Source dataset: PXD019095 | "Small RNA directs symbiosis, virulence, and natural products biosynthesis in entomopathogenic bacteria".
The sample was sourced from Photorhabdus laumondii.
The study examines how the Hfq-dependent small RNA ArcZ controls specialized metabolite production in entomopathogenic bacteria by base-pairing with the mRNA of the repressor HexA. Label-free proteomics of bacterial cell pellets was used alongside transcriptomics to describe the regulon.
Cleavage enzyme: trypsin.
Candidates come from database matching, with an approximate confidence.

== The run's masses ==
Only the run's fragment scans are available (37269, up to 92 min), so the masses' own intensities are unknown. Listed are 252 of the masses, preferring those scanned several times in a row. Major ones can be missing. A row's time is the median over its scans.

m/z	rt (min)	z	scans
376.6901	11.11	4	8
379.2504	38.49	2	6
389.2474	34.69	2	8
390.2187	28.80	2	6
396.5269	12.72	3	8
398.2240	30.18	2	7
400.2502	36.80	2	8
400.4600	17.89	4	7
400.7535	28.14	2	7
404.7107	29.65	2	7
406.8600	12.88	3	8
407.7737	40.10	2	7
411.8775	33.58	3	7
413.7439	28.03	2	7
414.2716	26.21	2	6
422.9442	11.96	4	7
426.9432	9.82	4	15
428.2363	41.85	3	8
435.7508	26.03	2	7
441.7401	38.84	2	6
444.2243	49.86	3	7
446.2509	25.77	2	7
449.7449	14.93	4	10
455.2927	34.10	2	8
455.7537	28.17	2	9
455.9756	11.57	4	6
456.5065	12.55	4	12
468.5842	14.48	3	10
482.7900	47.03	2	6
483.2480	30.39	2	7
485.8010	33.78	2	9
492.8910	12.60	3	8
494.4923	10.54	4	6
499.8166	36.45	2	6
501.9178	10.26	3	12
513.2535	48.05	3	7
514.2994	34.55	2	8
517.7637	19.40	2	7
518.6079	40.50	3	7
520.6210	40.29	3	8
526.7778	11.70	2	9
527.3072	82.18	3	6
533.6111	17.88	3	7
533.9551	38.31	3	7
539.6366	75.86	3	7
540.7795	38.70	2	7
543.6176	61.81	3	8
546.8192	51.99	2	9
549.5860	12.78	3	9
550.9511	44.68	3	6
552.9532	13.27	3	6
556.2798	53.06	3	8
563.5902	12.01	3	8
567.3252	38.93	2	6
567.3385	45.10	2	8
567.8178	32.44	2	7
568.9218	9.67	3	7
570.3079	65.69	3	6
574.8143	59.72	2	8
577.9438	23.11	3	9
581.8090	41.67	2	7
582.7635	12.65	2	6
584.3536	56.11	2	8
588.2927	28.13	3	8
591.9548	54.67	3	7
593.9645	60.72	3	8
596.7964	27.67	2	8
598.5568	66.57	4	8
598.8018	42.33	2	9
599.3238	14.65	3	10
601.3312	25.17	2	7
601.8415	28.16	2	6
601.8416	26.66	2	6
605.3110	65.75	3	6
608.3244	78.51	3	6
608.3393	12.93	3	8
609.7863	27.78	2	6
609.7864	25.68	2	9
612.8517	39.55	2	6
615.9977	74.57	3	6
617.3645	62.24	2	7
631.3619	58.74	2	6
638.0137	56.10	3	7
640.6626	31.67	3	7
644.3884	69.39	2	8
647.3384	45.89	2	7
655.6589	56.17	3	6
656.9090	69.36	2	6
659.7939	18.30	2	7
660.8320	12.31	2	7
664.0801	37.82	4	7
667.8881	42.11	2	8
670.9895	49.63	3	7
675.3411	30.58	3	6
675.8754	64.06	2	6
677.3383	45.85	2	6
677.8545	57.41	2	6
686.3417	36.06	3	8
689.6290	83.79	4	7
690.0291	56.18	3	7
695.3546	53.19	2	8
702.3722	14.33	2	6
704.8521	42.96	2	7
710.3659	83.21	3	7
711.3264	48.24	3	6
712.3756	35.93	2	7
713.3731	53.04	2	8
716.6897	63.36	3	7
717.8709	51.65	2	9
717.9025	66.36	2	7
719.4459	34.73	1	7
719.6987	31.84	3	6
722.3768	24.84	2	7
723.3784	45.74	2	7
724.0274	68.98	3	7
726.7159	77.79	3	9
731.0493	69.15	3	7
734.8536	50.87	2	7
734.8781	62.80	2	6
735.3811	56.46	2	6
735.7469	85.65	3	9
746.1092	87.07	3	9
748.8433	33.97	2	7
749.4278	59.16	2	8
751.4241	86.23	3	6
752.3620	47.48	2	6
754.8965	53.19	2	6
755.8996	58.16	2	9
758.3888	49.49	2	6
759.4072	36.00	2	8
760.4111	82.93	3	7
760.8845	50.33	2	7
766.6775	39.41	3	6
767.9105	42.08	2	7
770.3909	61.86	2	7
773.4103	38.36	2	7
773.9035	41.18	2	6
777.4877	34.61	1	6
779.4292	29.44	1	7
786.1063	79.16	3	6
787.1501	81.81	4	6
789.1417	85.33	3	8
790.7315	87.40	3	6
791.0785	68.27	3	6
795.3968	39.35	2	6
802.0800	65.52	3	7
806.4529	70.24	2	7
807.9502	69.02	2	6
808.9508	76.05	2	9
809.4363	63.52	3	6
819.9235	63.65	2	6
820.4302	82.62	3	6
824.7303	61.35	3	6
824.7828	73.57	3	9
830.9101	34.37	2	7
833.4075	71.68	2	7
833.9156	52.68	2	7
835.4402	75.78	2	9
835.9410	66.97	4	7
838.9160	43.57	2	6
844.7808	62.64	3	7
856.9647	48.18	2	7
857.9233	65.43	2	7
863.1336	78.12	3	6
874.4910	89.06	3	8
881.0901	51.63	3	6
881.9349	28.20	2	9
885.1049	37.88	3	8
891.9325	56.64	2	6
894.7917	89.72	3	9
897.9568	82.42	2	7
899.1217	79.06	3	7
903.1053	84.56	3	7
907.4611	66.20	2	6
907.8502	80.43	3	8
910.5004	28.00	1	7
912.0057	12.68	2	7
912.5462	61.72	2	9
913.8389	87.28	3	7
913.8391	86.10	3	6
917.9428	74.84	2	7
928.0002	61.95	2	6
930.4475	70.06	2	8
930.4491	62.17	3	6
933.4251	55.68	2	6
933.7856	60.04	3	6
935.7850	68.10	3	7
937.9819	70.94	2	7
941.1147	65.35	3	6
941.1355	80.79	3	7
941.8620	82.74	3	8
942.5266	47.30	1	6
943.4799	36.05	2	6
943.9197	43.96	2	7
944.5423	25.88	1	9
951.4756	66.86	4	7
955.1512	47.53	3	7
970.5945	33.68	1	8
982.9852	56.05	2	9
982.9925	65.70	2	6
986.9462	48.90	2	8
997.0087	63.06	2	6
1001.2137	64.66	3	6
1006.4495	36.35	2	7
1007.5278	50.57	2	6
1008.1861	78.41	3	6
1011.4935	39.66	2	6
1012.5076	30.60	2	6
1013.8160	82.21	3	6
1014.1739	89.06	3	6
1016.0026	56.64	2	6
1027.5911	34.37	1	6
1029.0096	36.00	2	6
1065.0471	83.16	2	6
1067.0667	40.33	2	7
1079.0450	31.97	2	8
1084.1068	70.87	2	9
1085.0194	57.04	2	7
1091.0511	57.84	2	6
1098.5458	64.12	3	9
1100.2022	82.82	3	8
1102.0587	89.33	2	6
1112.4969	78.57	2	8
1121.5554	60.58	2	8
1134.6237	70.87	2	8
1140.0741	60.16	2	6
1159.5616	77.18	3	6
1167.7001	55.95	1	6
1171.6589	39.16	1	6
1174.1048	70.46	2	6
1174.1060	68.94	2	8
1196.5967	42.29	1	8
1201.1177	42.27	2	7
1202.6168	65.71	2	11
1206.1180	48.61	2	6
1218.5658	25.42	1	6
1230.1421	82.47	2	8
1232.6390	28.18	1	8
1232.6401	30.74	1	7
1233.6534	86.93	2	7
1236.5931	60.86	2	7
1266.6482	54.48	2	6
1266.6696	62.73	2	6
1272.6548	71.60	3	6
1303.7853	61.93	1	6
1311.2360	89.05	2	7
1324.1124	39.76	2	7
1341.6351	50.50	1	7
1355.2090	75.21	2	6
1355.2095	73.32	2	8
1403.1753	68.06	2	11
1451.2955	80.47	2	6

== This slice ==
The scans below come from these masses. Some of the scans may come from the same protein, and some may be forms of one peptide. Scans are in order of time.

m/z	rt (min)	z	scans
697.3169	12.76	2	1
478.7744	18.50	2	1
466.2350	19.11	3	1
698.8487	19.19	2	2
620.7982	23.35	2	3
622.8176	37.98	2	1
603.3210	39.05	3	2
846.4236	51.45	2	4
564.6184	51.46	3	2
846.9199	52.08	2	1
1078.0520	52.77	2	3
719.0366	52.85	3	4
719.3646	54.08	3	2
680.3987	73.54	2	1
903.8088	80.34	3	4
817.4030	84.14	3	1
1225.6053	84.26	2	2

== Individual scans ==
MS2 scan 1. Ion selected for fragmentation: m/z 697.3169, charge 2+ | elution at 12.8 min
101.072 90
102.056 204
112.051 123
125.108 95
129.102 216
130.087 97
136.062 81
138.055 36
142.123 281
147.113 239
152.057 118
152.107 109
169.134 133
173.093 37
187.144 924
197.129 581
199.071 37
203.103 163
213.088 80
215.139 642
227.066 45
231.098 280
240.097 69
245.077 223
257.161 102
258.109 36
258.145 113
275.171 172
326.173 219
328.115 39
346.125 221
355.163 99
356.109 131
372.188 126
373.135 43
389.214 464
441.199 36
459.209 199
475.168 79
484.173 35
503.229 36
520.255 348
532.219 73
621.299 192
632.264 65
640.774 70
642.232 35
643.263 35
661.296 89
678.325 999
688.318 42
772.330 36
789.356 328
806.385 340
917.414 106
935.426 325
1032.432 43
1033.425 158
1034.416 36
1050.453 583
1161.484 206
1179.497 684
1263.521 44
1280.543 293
Ranking:
1. LTEDEQGTMNQK	99%
Source protein: Phage tail sheath family protein (GPY51_17290, A0A6L9JMN6)
Peak assignments: 147.113: y1; 275.171: y2; 389.214: y3; 520.255: y4; 621.299: y5; 678.325: y6; 806.385: y7; 935.426: y8; 1050.453: y9; 1179.497: y10; 1280.543: y11; 640.774: y11(2+); 215.139: b2; 459.209: b4; 129.102: y1-18; 130.087: y1-17; 257.161: y2-18; 258.145: y2-17; 372.188: y3-17; 503.229: y4-17; 661.296: y6-17; 789.356: y7-17; 917.414: y8-18; 1033.425: y9-17; 1161.484: y10-18; 1263.521: y11-17; 632.264: y11-17(2+); 197.129: b2-18; 326.173: b3-18; 441.199: b4-18; 187.144: a2; 688.318: parent-18(2+); 203.103: internal-TE-28; 213.088: internal-TE-18; 227.066: internal-ED-18; 231.098: internal-TE; 240.097: internal-EQ-18; 245.077: internal-ED; 258.109: internal-EQ; 328.115: internal-TED-18; 346.125: internal-TED; 373.135: internal-DEQ; 475.168: internal-TEDE; 101.072: Q immonium; 102.056: E immonium; 1034.416: y9-17 13C

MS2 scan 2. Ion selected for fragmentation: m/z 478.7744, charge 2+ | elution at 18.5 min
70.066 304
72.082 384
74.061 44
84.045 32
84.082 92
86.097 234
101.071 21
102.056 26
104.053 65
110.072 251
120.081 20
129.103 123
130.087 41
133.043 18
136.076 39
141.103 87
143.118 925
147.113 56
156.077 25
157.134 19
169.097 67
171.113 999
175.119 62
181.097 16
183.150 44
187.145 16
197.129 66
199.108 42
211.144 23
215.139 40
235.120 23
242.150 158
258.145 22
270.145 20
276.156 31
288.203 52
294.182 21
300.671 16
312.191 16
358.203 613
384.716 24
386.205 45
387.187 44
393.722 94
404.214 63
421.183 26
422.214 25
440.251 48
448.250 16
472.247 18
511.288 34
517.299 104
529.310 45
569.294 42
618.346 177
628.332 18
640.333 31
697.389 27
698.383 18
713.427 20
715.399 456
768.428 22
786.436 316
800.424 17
Ranking:
1. AVAPTLQEK	99%
Source protein: Glutathione synthetase (gshB, Q7M7H8)
Peak assignments: 147.113: y1; 276.156: y2; 404.214: y3; 517.299: y4; 618.346: y5; 715.399: y6; 358.203: y6(2+); 786.436: y7; 393.722: y7(2+); 171.113: b2; 242.150: b3; 440.251: b5; 129.103: y1-18; 130.087: y1-17; 258.145: y2-18; 386.205: y3-18; 387.187: y3-17; 300.671: y5-18(2+); 697.389: y6-18; 768.428: y7-18; 384.716: y7-18(2+); 143.118: a2; 141.103: internal-AP-28; 169.097: internal-AP; 181.097: internal-PT-18; 187.145: internal-TL-28; 197.129: internal-TL-18; 199.108: internal-PT; 215.139: internal-TL; 270.145: internal-APT; 294.182: internal-PTL-18; 312.191: internal-PTL; 472.247: internal-TLQE; 569.294: internal-PTLQE; 70.066: P immonium; 72.082: V immonium; 74.061: T immonium; 84.045: E-18 immonium; 84.082: K-17 immonium; 86.097: L/I immonium; 101.071: Q immonium; 102.056: E immonium; 698.383: y6-18 13C

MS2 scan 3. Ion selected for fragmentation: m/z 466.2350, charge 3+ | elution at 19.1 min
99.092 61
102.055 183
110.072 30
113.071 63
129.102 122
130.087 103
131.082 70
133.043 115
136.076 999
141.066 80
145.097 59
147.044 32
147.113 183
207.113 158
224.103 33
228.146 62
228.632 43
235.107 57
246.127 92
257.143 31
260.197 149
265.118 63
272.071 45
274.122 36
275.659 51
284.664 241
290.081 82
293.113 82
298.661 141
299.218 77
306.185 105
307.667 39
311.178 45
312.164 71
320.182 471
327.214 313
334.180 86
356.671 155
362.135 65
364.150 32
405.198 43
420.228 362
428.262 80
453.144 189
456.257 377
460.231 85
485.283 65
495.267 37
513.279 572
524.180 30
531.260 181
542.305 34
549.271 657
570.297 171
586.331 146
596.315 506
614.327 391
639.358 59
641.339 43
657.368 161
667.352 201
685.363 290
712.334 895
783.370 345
Ranking:
1. RAVEGTAYEC[+57.0215]LK	99%
Source protein: Large ribosomal subunit protein uL10 (rplJ, Q7N9A6)
Peak assignments: 147.113: y1; 260.197: y2; 420.228: y3; 549.271: y4; 712.334: y5; 356.671: y5(2+); 783.370: y6; 228.146: b2; 327.214: b3; 456.257: b4; 228.632: b4(2+); 513.279: b5; 257.143: b5(2+); 614.327: b6; 307.667: b6(2+); 685.363: b7; 129.102: y1-18; 130.087: y1-17; 531.260: y4-18; 495.267: b5-18; 596.315: b6-18; 298.661: b6-18(2+); 667.352: b7-18; 334.180: b7-18(2+); 299.218: a3; 428.262: a4; 485.283: a5; 586.331: a6; 657.368: a7; 460.231: parent-18(3+); 207.113: internal-AY-28; 235.107: internal-AY; 246.127: internal-C[+57.0215]L-28; 265.118: internal-YE-28; 272.071: internal-EC[+57.0215]-18; 274.122: internal-C[+57.0215]L; 290.081: internal-EC[+57.0215]; 293.113: internal-YE; 364.150: internal-AYE; 453.144: internal-YEC[+57.0215]; 524.180: internal-AYEC[+57.0215]; 102.055: E immonium; 133.043: C(cam) immonium; 136.076: Y immonium

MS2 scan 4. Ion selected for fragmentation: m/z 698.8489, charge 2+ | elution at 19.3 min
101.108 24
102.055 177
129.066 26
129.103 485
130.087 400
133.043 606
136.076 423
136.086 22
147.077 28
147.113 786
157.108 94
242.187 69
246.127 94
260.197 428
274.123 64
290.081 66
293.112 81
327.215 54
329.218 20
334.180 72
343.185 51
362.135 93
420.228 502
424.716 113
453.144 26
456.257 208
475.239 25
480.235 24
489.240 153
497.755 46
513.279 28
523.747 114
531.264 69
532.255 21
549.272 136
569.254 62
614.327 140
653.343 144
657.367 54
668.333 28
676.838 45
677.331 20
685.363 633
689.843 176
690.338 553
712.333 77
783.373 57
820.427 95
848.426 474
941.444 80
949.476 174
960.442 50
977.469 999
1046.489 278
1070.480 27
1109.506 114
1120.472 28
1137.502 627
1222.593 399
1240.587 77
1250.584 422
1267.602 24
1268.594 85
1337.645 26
The same neutral mass as scan 3, at another charge and at about the same time. Shared peaks include scan 3's b6, b7, y1, y2, y3, y4, y5 and y6.
Ranking:
1. RAVEGTAYEC[+57.0215]LK	99%
Source protein: Large ribosomal subunit protein uL10 (rplJ, Q7N9A6)
Peak assignments: 147.113: y1; 260.197: y2; 420.228: y3; 549.272: y4; 712.333: y5; 783.373: y6; 941.444: y8; 1070.480: y9; 1240.587: y11; 327.215: b3; 456.257: b4; 513.279: b5; 614.327: b6; 685.363: b7; 343.185: b7(2+); 848.426: b8; 424.716: b8(2+); 977.469: b9; 489.240: b9(2+); 1137.502: b10; 569.254: b10(2+); 1250.584: b11; 129.103: y1-18; 130.087: y1-17; 242.187: y2-18; 531.264: y4-18; 668.333: b7-17; 334.180: b7-18(2+); 960.442: b9-17; 480.235: b9-18(2+); 1120.472: b10-17; 657.367: a7; 820.427: a8; 949.476: a9; 1109.506: a10; 1222.593: a11; 689.843: parent-18(2+); 690.338: parent-17(2+); 246.127: internal-C[+57.0215]L-28; 274.123: internal-C[+57.0215]L; 290.081: internal-EC[+57.0215]; 293.112: internal-YE; 453.144: internal-YEC[+57.0215]; 101.108: K immonium; 102.055: E immonium; 133.043: C(cam) immonium; 136.076: Y immonium

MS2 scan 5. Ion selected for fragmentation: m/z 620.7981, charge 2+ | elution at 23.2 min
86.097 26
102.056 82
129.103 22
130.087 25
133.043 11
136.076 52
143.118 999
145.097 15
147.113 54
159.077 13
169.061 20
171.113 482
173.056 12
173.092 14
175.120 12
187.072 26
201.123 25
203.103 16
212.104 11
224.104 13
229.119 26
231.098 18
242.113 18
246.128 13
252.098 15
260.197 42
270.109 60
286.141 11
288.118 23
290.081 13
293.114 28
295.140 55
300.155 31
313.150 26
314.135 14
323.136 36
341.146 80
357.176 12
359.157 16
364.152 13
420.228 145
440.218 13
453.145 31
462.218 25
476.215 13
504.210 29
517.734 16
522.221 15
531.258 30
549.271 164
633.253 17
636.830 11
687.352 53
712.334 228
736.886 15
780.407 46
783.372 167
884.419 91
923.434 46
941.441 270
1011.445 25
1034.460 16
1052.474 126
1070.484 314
Relative to scan 3, this peptide measures about 156.10 Da lighter. Recurring here: scan 3's y1, y2, y3, y4, y5 and y6. Shifted by that mass: that scan's b3 to 171.113 (b2 here), b4 to 300.155 (b3 here), b5 to 357.176 (b4 here).
Ranking:
1. AVEGTAYEC[+57.0215]LK	99%
Source protein: Large ribosomal subunit protein uL10 (rplJ, Q7N9A6)
Peak assignments: 147.113: y1; 260.197: y2; 420.228: y3; 549.271: y4; 712.334: y5; 783.372: y6; 884.419: y7; 941.441: y8; 1070.484: y9; 171.113: b2; 300.155: b3; 357.176: b4; 129.103: y1-18; 130.087: y1-17; 531.258: y4-18; 923.434: y8-18; 462.218: y8-18(2+); 1052.474: y9-18; 440.218: b5-18; 143.118: a2; 145.097: internal-TA-28; 159.077: internal-GT; 169.061: internal-EG-18; 173.092: internal-TA; 187.072: internal-EG; 201.123: internal-VE-28; 229.119: internal-VE; 270.109: internal-EGT-18; 286.141: internal-VEG; 288.118: internal-EGT; 290.081: internal-EC[+57.0215]; 293.114: internal-YE; 359.157: internal-EGTA; 364.152: internal-AYE; 453.145: internal-YEC[+57.0215]; 86.097: L/I immonium; 102.056: E immonium; 133.043: C(cam) immonium; 136.076: Y immonium

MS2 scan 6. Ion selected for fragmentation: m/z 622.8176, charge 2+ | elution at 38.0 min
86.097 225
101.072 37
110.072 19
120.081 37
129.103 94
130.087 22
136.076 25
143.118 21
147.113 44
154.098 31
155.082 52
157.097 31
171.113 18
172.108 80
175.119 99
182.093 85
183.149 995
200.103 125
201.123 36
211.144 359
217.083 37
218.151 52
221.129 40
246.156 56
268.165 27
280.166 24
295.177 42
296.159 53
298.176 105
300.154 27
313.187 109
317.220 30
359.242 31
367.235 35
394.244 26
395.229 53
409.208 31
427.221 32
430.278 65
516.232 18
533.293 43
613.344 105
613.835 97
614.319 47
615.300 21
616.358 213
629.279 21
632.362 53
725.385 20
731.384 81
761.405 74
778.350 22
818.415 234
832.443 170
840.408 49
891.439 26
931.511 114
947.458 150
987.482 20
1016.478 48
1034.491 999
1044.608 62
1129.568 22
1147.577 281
Ranking:
1. PLSESDWAIAR	99%
Source protein: Glutathione synthetase (gshB, Q7M7H8)
Peak assignments: 175.119: y1; 246.156: y2; 359.242: y3; 430.278: y4; 616.358: y5; 731.384: y6; 818.415: y7; 947.458: y8; 1034.491: y9; 1147.577: y10; 211.144: b2; 298.176: b3; 427.221: b4; 629.279: b6; 1016.478: y9-18; 1129.568: y10-18; 280.166: b3-18; 409.208: b4-18; 183.149: a2; 201.123: internal-LS; 217.083: internal-SE; 86.097: L/I immonium

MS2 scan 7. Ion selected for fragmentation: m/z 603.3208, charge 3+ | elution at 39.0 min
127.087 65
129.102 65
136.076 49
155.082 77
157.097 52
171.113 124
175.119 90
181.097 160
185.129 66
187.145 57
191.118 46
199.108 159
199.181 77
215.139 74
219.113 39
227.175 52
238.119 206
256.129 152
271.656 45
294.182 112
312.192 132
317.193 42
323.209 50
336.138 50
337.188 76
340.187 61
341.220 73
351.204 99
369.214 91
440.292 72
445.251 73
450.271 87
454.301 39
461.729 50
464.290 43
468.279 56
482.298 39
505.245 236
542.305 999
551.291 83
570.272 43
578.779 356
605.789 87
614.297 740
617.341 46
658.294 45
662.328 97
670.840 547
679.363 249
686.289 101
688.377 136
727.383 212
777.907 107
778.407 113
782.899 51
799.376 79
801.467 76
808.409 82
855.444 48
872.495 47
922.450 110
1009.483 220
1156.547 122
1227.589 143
Ranking:
1. VGPTLIAFSNEHPGAAAR	99%
Source protein: Large ribosomal subunit protein uL10 (rplJ, Q7N9A6)
Peak assignments: 175.119: y1; 317.193: y3; 445.251: y5; 542.305: y6; 271.656: y6(2+); 679.363: y7; 340.187: y7(2+); 808.409: y8; 922.450: y9; 461.729: y9(2+); 1009.483: y10; 505.245: y10(2+); 1156.547: y11; 578.779: y11(2+); 1227.589: y12; 614.297: y12(2+); 670.840: y13(2+); 727.383: y14(2+); 777.907: y15(2+); 551.291: y16(3+); 157.097: b2; 468.279: b5; 570.272: y11-17(2+); 605.789: y12-17(2+); 337.188: b4-18; 450.271: b5-18; 129.102: a2; 440.292: a5; 127.087: internal-GP-28; 155.082: internal-GP; 171.113: internal-PT-28; 181.097: internal-PT-18; 185.129: internal-IA; 187.145: internal-TL-28; 191.118: internal-AF-28; 199.108: internal-PT; 199.181: internal-LI-28; 215.139: internal-TL; 219.113: internal-AF; 227.175: internal-LI; 238.119: internal-GPT-18; 256.129: internal-GPT; 294.182: internal-PTL-18; 312.192: internal-PTL; 369.214: internal-GPTL; 778.407: y15(2+) 13C

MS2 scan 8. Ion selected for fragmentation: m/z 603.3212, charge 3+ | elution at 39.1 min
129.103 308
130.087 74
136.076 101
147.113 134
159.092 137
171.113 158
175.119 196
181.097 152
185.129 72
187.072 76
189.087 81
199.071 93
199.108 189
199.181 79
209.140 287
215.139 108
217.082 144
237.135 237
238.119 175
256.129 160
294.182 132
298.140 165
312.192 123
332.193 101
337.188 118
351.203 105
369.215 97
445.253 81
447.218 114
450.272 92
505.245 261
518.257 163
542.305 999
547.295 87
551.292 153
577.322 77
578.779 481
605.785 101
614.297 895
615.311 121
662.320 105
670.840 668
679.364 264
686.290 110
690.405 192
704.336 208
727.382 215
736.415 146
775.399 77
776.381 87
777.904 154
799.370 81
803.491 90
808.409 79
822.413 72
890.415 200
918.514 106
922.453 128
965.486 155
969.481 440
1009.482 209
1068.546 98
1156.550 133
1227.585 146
Same precursor as scan 7 and at about the same time. Recurring here: scan 7's y11, y11(2+), y12, y12(2+), y13(2+), y14(2+), y15(2+) and y16(3+).
Ranking:
1. VGPTLIAFSNEHPGAAAR	99%
Source protein: Large ribosomal subunit protein uL10 (rplJ, Q7N9A6)
Peak assignments: 175.119: y1; 445.253: y5; 542.305: y6; 679.364: y7; 808.409: y8; 922.453: y9; 1009.482: y10; 505.245: y10(2+); 1156.550: y11; 578.779: y11(2+); 1227.585: y12; 614.297: y12(2+); 670.840: y13(2+); 727.382: y14(2+); 777.904: y15(2+); 551.292: y16(3+); 605.785: y12-17(2+); 337.188: b4-18; 450.272: b5-18; 129.103: a2; 171.113: internal-PT-28; 181.097: internal-PT-18; 185.129: internal-IA; 199.108: internal-PT; 215.139: internal-TL; 238.119: internal-GPT-18; 256.129: internal-GPT; 294.182: internal-PTL-18; 312.192: internal-PTL; 332.193: internal-IAF; 369.215: internal-GPTL

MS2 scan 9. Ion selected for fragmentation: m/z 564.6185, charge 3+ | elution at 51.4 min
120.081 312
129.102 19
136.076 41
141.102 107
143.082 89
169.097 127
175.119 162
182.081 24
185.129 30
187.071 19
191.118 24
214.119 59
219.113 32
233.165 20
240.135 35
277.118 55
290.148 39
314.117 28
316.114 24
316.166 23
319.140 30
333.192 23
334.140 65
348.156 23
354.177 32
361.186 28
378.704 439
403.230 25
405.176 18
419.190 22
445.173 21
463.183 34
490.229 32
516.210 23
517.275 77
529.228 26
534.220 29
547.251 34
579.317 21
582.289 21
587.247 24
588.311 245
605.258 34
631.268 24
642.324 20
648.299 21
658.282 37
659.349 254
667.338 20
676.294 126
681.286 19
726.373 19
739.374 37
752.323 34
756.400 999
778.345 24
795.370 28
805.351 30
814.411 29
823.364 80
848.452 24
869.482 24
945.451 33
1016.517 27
Ranking:
1. AAAFEGEFIPAANIDR	99%
Source protein: Large ribosomal subunit protein uL10 (rplJ, Q7N9A6)
Peak assignments: 175.119: y1; 290.148: y2; 403.230: y3; 517.275: y4; 588.311: y5; 659.349: y6; 756.400: y7; 378.704: y7(2+); 869.482: y8; 143.082: b2; 214.119: b3; 361.186: b4; 490.229: b5; 547.251: b6; 676.294: b7; 823.364: b8; 642.324: y6-17; 739.374: y7-17; 658.282: b7-18; 805.351: b8-18; 333.192: a4; 648.299: a7; 795.370: a8; 141.102: internal-PA-28; 169.097: internal-PA; 187.071: internal-EG; 191.118: internal-AF-28; 219.113: internal-AF; 240.135: internal-PAA; 277.118: internal-FE; 316.114: internal-EGE; 334.140: internal-FEG; 348.156: internal-AFE; 354.177: internal-PAAN; 405.176: internal-AFEG; 419.190: internal-AAFE; 463.183: internal-FEGE; 582.289: internal-PAANID; 120.081: F immonium
Apparently also in the isolation window: IAMFELSYR, 2+, precursor 565.29. Ions: 185.129: b2; 316.166: b3; 667.338: y5; 814.411: y6; 945.451: y7

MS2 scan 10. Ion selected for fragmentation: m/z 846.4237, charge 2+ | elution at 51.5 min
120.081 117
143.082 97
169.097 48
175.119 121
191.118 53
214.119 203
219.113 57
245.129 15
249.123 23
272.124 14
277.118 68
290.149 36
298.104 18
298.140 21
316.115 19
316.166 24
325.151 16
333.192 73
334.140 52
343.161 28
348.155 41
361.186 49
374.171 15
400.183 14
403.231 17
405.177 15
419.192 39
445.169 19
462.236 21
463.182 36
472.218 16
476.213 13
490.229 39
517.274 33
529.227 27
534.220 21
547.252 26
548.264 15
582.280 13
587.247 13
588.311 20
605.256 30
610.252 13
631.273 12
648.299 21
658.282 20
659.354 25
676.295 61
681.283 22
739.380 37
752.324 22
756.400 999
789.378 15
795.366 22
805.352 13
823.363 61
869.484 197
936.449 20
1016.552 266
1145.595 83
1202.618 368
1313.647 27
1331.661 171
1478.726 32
The same neutral mass as scan 9, at another charge and at about the same time. Recurring here: that scan's y1, y2, y3, y4, y5, y6, y7 and y8.
Ranking:
1. AAAFEGEFIPAANIDR	99%
Source protein: Large ribosomal subunit protein uL10 (rplJ, Q7N9A6)
Peak assignments: 175.119: y1; 290.149: y2; 403.231: y3; 517.274: y4; 588.311: y5; 659.354: y6; 756.400: y7; 869.484: y8; 1016.552: y9; 1145.595: y10; 1202.618: y11; 1331.661: y12; 1478.726: y13; 143.082: b2; 214.119: b3; 361.186: b4; 490.229: b5; 547.252: b6; 676.295: b7; 823.363: b8; 936.449: b9; 739.380: y7-17; 1313.647: y12-18; 472.218: b5-18; 658.282: b7-18; 805.352: b8-18; 333.192: a4; 462.236: a5; 648.299: a7; 795.366: a8; 169.097: internal-PA; 191.118: internal-AF-28; 219.113: internal-AF; 249.123: internal-FE-28; 277.118: internal-FE; 298.104: internal-EGE-18; 316.115: internal-EGE; 334.140: internal-FEG; 343.161: internal-NID; 348.155: internal-AFE; 405.177: internal-AFEG; 419.192: internal-AAFE; 463.182: internal-FEGE; 582.280: internal-PAANID; 120.081: F immonium; 548.264: b6 13C

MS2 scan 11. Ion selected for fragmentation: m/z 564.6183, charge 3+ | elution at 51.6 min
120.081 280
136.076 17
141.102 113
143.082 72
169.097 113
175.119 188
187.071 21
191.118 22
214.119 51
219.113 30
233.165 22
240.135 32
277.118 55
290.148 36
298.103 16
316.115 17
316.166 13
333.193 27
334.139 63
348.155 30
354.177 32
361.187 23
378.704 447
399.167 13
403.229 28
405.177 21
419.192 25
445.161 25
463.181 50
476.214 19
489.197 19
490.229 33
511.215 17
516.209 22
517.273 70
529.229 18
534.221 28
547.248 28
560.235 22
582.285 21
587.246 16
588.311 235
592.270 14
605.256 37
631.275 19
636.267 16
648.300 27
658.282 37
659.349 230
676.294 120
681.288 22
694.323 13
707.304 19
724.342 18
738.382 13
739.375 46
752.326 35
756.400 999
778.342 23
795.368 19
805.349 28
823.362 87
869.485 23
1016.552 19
The same neutral mass as scan 10, at another charge and at about the same time. Shared peaks include that scan's y2, y3, y4, y5, y6, y7, y8 and y9.
Ranking:
1. AAAFEGEFIPAANIDR	99%
Source protein: Large ribosomal subunit protein uL10 (rplJ, Q7N9A6)
Peak assignments: 175.119: y1; 290.148: y2; 403.229: y3; 517.273: y4; 588.311: y5; 659.349: y6; 756.400: y7; 378.704: y7(2+); 869.485: y8; 1016.552: y9; 143.082: b2; 214.119: b3; 361.187: b4; 490.229: b5; 547.248: b6; 676.294: b7; 823.362: b8; 739.375: y7-17; 658.282: b7-18; 805.349: b8-18; 333.193: a4; 648.300: a7; 795.368: a8; 141.102: internal-PA-28; 169.097: internal-PA; 187.071: internal-EG; 191.118: internal-AF-28; 219.113: internal-AF; 240.135: internal-PAA; 277.118: internal-FE; 298.103: internal-EGE-18; 316.115: internal-EGE; 334.139: internal-FEG; 348.155: internal-AFE; 354.177: internal-PAAN; 405.177: internal-AFEG; 419.192: internal-AAFE; 463.181: internal-FEGE; 582.285: internal-PAANID; 120.081: F immonium

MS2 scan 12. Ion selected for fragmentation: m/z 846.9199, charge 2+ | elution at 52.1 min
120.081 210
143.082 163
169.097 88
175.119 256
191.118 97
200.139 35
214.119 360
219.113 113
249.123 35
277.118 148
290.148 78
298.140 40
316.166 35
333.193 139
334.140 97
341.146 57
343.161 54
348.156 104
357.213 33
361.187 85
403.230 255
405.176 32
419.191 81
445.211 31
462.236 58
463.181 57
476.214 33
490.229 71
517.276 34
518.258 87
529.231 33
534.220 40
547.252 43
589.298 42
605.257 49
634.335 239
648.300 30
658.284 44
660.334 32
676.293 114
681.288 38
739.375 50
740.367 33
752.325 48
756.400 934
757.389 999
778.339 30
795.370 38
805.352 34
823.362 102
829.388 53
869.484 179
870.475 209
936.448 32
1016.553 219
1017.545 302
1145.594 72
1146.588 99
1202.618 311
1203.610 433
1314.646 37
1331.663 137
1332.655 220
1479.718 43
Compared with scan 9, this peptide measures about 0.99 Da heavier. Shared peaks include scan 9's b4, b5, b6, b7, b8, y1, y2 and y3. Moved by the same mass: scan 9's y4 to 518.258, y5 to 589.298, y6 to 660.334, y7 to 757.389, y8 to 870.475.
Ranking:
1. AAAFEGEFIPAAN[+0.9840]IDR	98%
Source protein: Large ribosomal subunit protein uL10 (rplJ, Q7N9A6)
Peak assignments: 175.119: y1; 290.148: y2; 403.230: y3; 518.258: y4; 589.298: y5; 660.334: y6; 757.389: y7; 870.475: y8; 1017.545: y9; 1146.588: y10; 1203.610: y11; 1332.655: y12; 1479.718: y13; 740.367: y13(2+); 143.082: b2; 214.119: b3; 361.187: b4; 490.229: b5; 547.252: b6; 676.293: b7; 823.362: b8; 936.448: b9; 739.375: y7-18; 1314.646: y12-18; 529.231: b6-18; 658.284: b7-18; 805.352: b8-18; 333.193: a4; 462.236: a5; 648.300: a7; 795.370: a8; 169.097: internal-PA; 191.118: internal-AF-28; 219.113: internal-AF; 249.123: internal-FE-28; 277.118: internal-FE; 334.140: internal-FEG; 348.156: internal-AFE; 405.176: internal-AFEG; 419.191: internal-AAFE; 463.181: internal-FEGE; 120.081: F immonium

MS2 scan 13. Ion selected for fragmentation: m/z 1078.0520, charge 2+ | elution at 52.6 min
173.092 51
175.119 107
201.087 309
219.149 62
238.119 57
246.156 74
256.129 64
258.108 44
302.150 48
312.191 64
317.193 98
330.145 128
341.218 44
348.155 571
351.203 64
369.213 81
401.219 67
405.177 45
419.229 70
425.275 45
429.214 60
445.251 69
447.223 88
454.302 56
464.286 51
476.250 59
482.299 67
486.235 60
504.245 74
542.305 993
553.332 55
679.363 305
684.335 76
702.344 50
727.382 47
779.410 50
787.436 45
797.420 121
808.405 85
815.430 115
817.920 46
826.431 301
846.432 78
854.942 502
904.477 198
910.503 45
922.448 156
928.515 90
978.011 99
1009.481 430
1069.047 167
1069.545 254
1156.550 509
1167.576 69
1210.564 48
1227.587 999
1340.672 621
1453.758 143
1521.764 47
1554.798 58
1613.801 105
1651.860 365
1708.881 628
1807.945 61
Compared with scan 8, this peptide measures about 347.15 Da heavier. Shared peaks include scan 8's y6, y7, y8, y9, y10, y11, y12 and y14(2+).
Ranking:
1. EAFVGPTLIAFSNEHPGAAAR	99%
Source protein: Large ribosomal subunit protein uL10 (rplJ, Q7N9A6)
Peak assignments: 175.119: y1; 246.156: y2; 317.193: y3; 445.251: y5; 542.305: y6; 679.363: y7; 808.405: y8; 922.448: y9; 1009.481: y10; 1156.550: y11; 1227.587: y12; 1340.672: y13; 1453.758: y14; 727.382: y14(2+); 1554.798: y15; 1651.860: y16; 826.431: y16(2+); 1708.881: y17; 854.942: y17(2+); 1807.945: y18; 904.477: y18(2+); 978.011: y19(2+); 201.087: b2; 348.155: b3; 447.223: b4; 504.245: b5; 702.344: b7; 815.430: b8; 928.515: b9; 1613.801: b15; 1210.564: y12-17; 817.920: y16-17(2+); 846.432: y17-17(2+); 330.145: b3-18; 429.214: b4-18; 486.235: b5-18; 684.335: b7-18; 797.420: b8-18; 910.503: b9-18; 173.092: a2; 419.229: a4; 476.250: a5; 787.436: a8; 1069.047: parent-18(2+); 1069.545: parent-17(2+); 238.119: internal-GPT-18; 256.129: internal-GPT; 312.191: internal-PTL; 369.213: internal-GPTL; 401.219: internal-FVGP; 425.275: internal-PTLI

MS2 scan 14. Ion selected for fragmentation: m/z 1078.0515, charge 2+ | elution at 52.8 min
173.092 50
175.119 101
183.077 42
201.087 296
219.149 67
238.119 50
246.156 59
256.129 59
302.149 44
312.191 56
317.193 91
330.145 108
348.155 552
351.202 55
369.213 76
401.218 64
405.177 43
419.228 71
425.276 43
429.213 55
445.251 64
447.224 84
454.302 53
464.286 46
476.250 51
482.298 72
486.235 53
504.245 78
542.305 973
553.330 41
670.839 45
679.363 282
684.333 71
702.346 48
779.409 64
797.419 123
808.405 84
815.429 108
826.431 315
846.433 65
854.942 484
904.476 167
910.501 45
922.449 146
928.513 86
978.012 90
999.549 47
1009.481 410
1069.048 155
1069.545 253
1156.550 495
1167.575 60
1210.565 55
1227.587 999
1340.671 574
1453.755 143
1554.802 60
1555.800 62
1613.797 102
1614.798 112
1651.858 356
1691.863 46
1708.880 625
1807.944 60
The same precursor as scan 13 and at about the same time. The peaks in common include that scan's y15, y16, y16(2+), y17, y17(2+), y18, y18(2+) and y19(2+).
Ranking:
1. EAFVGPTLIAFSNEHPGAAAR	99%
Source protein: Large ribosomal subunit protein uL10 (rplJ, Q7N9A6)
Peak assignments: 175.119: y1; 246.156: y2; 317.193: y3; 445.251: y5; 542.305: y6; 679.363: y7; 808.405: y8; 922.449: y9; 1009.481: y10; 1156.550: y11; 1227.587: y12; 1340.671: y13; 670.839: y13(2+); 1453.755: y14; 1554.802: y15; 1651.858: y16; 826.431: y16(2+); 1708.880: y17; 854.942: y17(2+); 1807.944: y18; 904.476: y18(2+); 978.012: y19(2+); 201.087: b2; 348.155: b3; 447.224: b4; 504.245: b5; 702.346: b7; 815.429: b8; 928.513: b9; 999.549: b10; 1613.797: b15; 1210.565: y12-17; 1691.863: y17-17; 846.433: y17-17(2+); 183.077: b2-18; 330.145: b3-18; 429.213: b4-18; 486.235: b5-18; 684.333: b7-18; 797.419: b8-18; 910.501: b9-18; 173.092: a2; 419.228: a4; 476.250: a5; 1069.048: parent-18(2+); 1069.545: parent-17(2+); 238.119: internal-GPT-18; 256.129: internal-GPT; 312.191: internal-PTL; 369.213: internal-GPTL; 401.218: internal-FVGP; 425.276: internal-PTLI; 1555.800: y15 13C; 1614.798: b15 13C

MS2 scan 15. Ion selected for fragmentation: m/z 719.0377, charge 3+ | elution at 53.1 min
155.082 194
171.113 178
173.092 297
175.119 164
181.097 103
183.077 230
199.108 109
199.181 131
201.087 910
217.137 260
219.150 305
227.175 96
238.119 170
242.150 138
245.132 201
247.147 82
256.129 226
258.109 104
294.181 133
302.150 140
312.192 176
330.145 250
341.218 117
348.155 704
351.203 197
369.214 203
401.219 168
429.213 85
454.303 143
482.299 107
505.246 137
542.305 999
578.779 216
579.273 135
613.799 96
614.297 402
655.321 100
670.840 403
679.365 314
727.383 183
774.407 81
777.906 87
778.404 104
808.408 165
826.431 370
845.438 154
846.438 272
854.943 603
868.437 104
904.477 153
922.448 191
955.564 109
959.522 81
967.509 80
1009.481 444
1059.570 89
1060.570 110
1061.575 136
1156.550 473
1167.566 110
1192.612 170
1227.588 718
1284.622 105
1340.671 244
Same neutral mass as scan 13, in a different charge state. Recurring here: scan 13's y10, y11, y12, y13, y14(2+), y16(2+), y17(2+) and y18(2+).
Ranking:
1. EAFVGPTLIAFSNEHPGAAAR	99%
Source protein: Large ribosomal subunit protein uL10 (rplJ, Q7N9A6)
Peak assignments: 175.119: y1; 542.305: y6; 679.365: y7; 808.408: y8; 922.448: y9; 1009.481: y10; 505.246: y10(2+); 1156.550: y11; 578.779: y11(2+); 1227.588: y12; 614.297: y12(2+); 1340.671: y13; 670.840: y13(2+); 727.383: y14(2+); 777.906: y15(2+); 826.431: y16(2+); 854.943: y17(2+); 904.477: y18(2+); 201.087: b2; 348.155: b3; 846.438: y17-17(2+); 183.077: b2-18; 330.145: b3-18; 429.213: b4-18; 173.092: a2; 155.082: internal-GP; 171.113: internal-PT-28; 181.097: internal-PT-18; 199.108: internal-PT; 199.181: internal-LI-28; 219.150: internal-FV-28; 227.175: internal-LI; 238.119: internal-GPT-18; 247.147: internal-FV; 256.129: internal-GPT; 294.181: internal-PTL-18; 312.192: internal-PTL; 369.214: internal-GPTL; 401.219: internal-FVGP; 579.273: y11(2+) 13C; 778.404: y15(2+) 13C

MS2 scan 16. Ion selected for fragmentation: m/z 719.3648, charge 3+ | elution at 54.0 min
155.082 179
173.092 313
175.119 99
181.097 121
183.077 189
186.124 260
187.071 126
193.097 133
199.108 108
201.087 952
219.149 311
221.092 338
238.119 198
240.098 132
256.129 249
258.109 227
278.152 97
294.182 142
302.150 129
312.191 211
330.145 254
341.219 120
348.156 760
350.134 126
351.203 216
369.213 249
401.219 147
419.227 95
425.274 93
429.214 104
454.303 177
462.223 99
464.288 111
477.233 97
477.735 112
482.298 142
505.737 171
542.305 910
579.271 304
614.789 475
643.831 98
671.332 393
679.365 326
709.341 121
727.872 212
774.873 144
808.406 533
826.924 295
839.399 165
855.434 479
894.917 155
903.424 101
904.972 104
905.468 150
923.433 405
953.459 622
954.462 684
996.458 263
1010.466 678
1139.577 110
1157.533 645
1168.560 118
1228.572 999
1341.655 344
Against scan 15, the neutral mass is about 0.98 Da heavier. Recurring here: scan 15's b2, b3, y1, y6, y7 and y8. Moved by the same mass, divided by the ion's charge: that scan's y9 to 923.433, y10 to 1010.466, y10(2+) to 505.737, y11 to 1157.533, y11(2+) to 579.271.
Ranking:
1. EAFVGPTLIAFSN[+0.9840]EHPGAAAR	90%
Source protein: Large ribosomal subunit protein uL10 (rplJ, Q7N9A6)
Peak assignments: 175.119: y1; 542.305: y6; 679.365: y7; 808.406: y8; 923.433: y9; 462.223: y9(2+); 1010.466: y10; 505.737: y10(2+); 1157.533: y11; 579.271: y11(2+); 1228.572: y12; 614.789: y12(2+); 1341.655: y13; 671.332: y13(2+); 727.872: y14(2+); 826.924: y16(2+); 855.434: y17(2+); 904.972: y18(2+); 201.087: b2; 348.156: b3; 183.077: b2-18; 330.145: b3-18; 429.214: b4-18; 173.092: a2; 155.082: internal-GP; 181.097: internal-PT-18; 199.108: internal-PT; 238.119: internal-GPT-18; 256.129: internal-GPT; 294.182: internal-PTL-18; 312.191: internal-PTL; 350.134: internal-FSN[+0.9840]; 369.213: internal-GPTL; 401.219: internal-FVGP; 419.227: internal-IAFS; 425.274: internal-PTLI; 905.468: y18(2+) 13C

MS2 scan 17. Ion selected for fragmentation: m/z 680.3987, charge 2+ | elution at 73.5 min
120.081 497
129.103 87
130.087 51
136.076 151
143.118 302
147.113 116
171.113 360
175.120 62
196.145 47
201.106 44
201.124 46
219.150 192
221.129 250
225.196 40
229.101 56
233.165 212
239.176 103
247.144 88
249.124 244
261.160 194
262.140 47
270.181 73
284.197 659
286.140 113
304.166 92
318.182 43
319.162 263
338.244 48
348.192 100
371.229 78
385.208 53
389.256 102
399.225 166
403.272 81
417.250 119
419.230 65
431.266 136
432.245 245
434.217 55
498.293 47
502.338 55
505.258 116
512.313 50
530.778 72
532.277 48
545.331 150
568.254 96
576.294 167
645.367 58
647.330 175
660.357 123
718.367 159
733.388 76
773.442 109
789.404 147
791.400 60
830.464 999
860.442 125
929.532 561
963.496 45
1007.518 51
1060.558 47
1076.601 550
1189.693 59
Ranking:
1. GLIFVGLDIIGDK	99%
Source protein: Glutathione synthetase (gshB, Q7M7H8)
Peak assignments: 147.113: y1; 262.140: y2; 319.162: y3; 432.245: y4; 545.331: y5; 660.357: y6; 773.442: y7; 830.464: y8; 929.532: y9; 1076.601: y10; 1189.693: y11; 171.113: b2; 284.197: b3; 431.266: b4; 129.103: y1-18; 130.087: y1-17; 143.118: a2; 403.272: a4; 219.150: internal-FV-28; 233.165: internal-IF-28; 247.144: internal-FV; 261.160: internal-IF; 270.181: internal-VGL; 286.140: internal-GLD; 304.166: internal-FVG; 385.208: internal-VGLD; 399.225: internal-GLDI; 417.250: internal-IFVG; 120.081: F immonium

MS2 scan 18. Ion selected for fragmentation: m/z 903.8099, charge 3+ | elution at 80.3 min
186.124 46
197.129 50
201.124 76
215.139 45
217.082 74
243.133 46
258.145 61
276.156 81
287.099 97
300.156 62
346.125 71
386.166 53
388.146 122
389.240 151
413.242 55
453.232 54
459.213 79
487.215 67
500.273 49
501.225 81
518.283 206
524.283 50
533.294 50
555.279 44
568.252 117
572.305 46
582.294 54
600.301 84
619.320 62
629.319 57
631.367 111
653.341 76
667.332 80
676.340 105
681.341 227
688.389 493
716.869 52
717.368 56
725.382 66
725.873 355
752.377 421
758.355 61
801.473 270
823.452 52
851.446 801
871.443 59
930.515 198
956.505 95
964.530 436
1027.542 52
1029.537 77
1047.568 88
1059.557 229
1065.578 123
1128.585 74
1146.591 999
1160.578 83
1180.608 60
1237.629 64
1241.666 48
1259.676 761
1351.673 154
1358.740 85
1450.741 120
Ranking: not identified

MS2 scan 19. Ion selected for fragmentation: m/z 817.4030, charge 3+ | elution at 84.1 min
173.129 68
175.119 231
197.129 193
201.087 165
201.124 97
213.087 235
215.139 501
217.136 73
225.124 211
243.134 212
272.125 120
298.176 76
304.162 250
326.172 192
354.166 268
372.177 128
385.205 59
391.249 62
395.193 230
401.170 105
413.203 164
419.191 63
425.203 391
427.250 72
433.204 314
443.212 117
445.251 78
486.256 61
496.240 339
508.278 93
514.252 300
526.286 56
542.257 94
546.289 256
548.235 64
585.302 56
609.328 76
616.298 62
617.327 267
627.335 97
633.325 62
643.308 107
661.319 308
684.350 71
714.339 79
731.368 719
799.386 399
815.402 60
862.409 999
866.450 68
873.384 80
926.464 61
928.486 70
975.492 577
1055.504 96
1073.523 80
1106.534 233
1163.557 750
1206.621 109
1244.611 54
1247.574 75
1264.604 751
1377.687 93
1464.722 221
Ranking:
1. EIEAAFPDISITGMLMNAIEER	99%
Source protein: Glutathione synthetase (gshB, Q7M7H8)
Peak assignments: 175.119: y1; 304.162: y2; 433.204: y3; 546.289: y4; 617.327: y5; 731.368: y6; 862.409: y7; 975.492: y8; 1106.534: y9; 1163.557: y10; 1264.604: y11; 1377.687: y12; 1464.722: y13; 243.134: b2; 372.177: b3; 443.212: b4; 514.252: b5; 661.319: b6; 1073.523: b10; 714.339: y6-17; 1247.574: y11-17; 225.124: b2-18; 354.166: b3-18; 425.203: b4-18; 496.240: b5-18; 643.308: b6-18; 1055.504: b10-18; 215.139: a2; 486.256: a5; 633.325: a6; 173.129: internal-IS-28; 201.087: internal-EA; 201.124: internal-IS; 213.087: internal-PD; 272.125: internal-EAA; 326.172: internal-PDI; 385.205: internal-IEAA; 413.203: internal-PDIS; 419.191: internal-EAAF; 526.286: internal-PDISI; 627.335: internal-PDISIT

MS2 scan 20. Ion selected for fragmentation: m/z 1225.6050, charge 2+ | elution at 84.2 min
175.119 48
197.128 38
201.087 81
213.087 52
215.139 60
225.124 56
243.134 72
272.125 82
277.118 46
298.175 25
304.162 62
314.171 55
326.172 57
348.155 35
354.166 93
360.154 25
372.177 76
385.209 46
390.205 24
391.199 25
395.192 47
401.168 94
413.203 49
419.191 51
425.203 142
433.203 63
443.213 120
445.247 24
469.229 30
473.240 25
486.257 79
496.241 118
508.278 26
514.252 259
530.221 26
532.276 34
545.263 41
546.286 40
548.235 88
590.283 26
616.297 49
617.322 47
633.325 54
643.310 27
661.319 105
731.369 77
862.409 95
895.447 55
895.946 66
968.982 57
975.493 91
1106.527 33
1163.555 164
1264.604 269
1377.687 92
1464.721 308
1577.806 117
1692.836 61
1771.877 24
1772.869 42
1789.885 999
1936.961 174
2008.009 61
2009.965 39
Same neutral mass as scan 19, at another charge and at about the same time. Shared peaks include scan 19's y6, y7, y8, y9, y10, y11, y12 and y13.
Ranking:
1. EIEAAFPDISITGMLMNAIEER	99%
Source protein: Glutathione synthetase (gshB, Q7M7H8)
Peak assignments: 175.119: y1; 304.162: y2; 433.203: y3; 546.286: y4; 617.322: y5; 731.369: y6; 862.409: y7; 975.493: y8; 1106.527: y9; 1163.555: y10; 1264.604: y11; 1377.687: y12; 1464.721: y13; 1577.806: y14; 1692.836: y15; 1789.885: y16; 895.447: y16(2+); 1936.961: y17; 968.982: y17(2+); 243.134: b2; 372.177: b3; 443.213: b4; 514.252: b5; 661.319: b6; 1771.877: y16-18; 1772.869: y16-17; 225.124: b2-18; 354.166: b3-18; 425.203: b4-18; 496.241: b5-18; 643.310: b6-18; 215.139: a2; 486.257: a5; 633.325: a6; 201.087: internal-EA; 213.087: internal-PD; 272.125: internal-EAA; 314.171: internal-IEA; 326.172: internal-PDI; 360.154: internal-FPD; 385.209: internal-IEAA; 413.203: internal-PDIS; 419.191: internal-EAAF; 473.240: internal-FPDI; 895.946: y16(2+) 13C

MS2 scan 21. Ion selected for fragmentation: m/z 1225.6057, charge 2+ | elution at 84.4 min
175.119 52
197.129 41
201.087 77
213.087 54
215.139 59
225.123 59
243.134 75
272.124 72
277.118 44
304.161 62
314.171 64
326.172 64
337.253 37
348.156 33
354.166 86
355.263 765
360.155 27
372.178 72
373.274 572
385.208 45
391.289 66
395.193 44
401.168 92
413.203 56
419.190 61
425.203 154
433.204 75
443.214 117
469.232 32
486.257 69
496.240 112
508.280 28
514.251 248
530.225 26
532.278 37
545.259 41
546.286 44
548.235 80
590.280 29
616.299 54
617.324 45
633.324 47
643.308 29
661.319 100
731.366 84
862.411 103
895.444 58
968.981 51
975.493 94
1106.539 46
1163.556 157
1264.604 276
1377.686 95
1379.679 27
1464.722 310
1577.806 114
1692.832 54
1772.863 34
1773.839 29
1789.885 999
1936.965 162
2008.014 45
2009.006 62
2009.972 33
Same precursor as scan 20 and at about the same time. The peaks in common include scan 20's y12, y13, y14, y15, y16, y16(2+), y17 and y17(2+).
Ranking:
1. EIEAAFPDISITGMLMNAIEER	99%
Source protein: Glutathione synthetase (gshB, Q7M7H8)
Peak assignments: 175.119: y1; 304.161: y2; 433.204: y3; 546.286: y4; 617.324: y5; 731.366: y6; 862.411: y7; 975.493: y8; 1106.539: y9; 1163.556: y10; 1264.604: y11; 1377.686: y12; 1464.722: y13; 1577.806: y14; 1692.832: y15; 1789.885: y16; 895.444: y16(2+); 1936.965: y17; 968.981: y17(2+); 243.134: b2; 372.178: b3; 443.214: b4; 514.251: b5; 661.319: b6; 1772.863: y16-17; 225.123: b2-18; 354.166: b3-18; 425.203: b4-18; 496.240: b5-18; 643.308: b6-18; 215.139: a2; 486.257: a5; 633.324: a6; 201.087: internal-EA; 213.087: internal-PD; 272.124: internal-EAA; 314.171: internal-IEA; 326.172: internal-PDI; 360.155: internal-FPD; 385.208: internal-IEAA; 413.203: internal-PDIS; 419.190: internal-EAAF; 1773.839: y16-17 13C

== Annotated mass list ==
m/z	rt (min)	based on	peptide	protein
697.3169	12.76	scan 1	LTEDEQGTMNQK	Phage tail sheath family protein (A0A6L9JMN6)
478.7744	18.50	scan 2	AVAPTLQEK	gshB
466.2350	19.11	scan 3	RAVEGTAYEC[+57.0215]LK	rplJ
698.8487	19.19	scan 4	RAVEGTAYEC[+57.0215]LK	rplJ
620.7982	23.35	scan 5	AVEGTAYEC[+57.0215]LK	rplJ
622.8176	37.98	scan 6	PLSESDWAIAR	gshB
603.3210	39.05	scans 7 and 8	VGPTLIAFSNEHPGAAAR	rplJ
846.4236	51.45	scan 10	AAAFEGEFIPAANIDR	rplJ
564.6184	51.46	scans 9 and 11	AAAFEGEFIPAANIDR	rplJ
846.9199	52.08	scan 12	AAAFEGEFIPAAN[+0.9840]IDR	rplJ
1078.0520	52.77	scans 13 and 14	EAFVGPTLIAFSNEHPGAAAR	rplJ
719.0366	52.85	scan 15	EAFVGPTLIAFSNEHPGAAAR	rplJ
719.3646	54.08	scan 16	EAFVGPTLIAFSN[+0.9840]EHPGAAAR	rplJ
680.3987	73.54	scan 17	GLIFVGLDIIGDK	gshB
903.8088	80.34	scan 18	unlabelled	-
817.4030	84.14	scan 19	EIEAAFPDISITGMLMNAIEER	gshB
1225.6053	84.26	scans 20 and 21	EIEAAFPDISITGMLMNAIEER	gshB

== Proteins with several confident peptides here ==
- Scans 2, 6, 17, 19, 20 and 21: 4 peptides of Glutathione synthetase (gshB, Q7M7H8). These scans cover residues 246-278 and 292-313 of its 316 residues.
- Scans 3, 4, 5, 7, 8, 9, 10, 11, 12, 13, 14, 15 and 16: 5 peptides of Large ribosomal subunit protein uL10 (rplJ, Q7N9A6). These scans cover residues 62-94 and 110-125 of its 168 residues.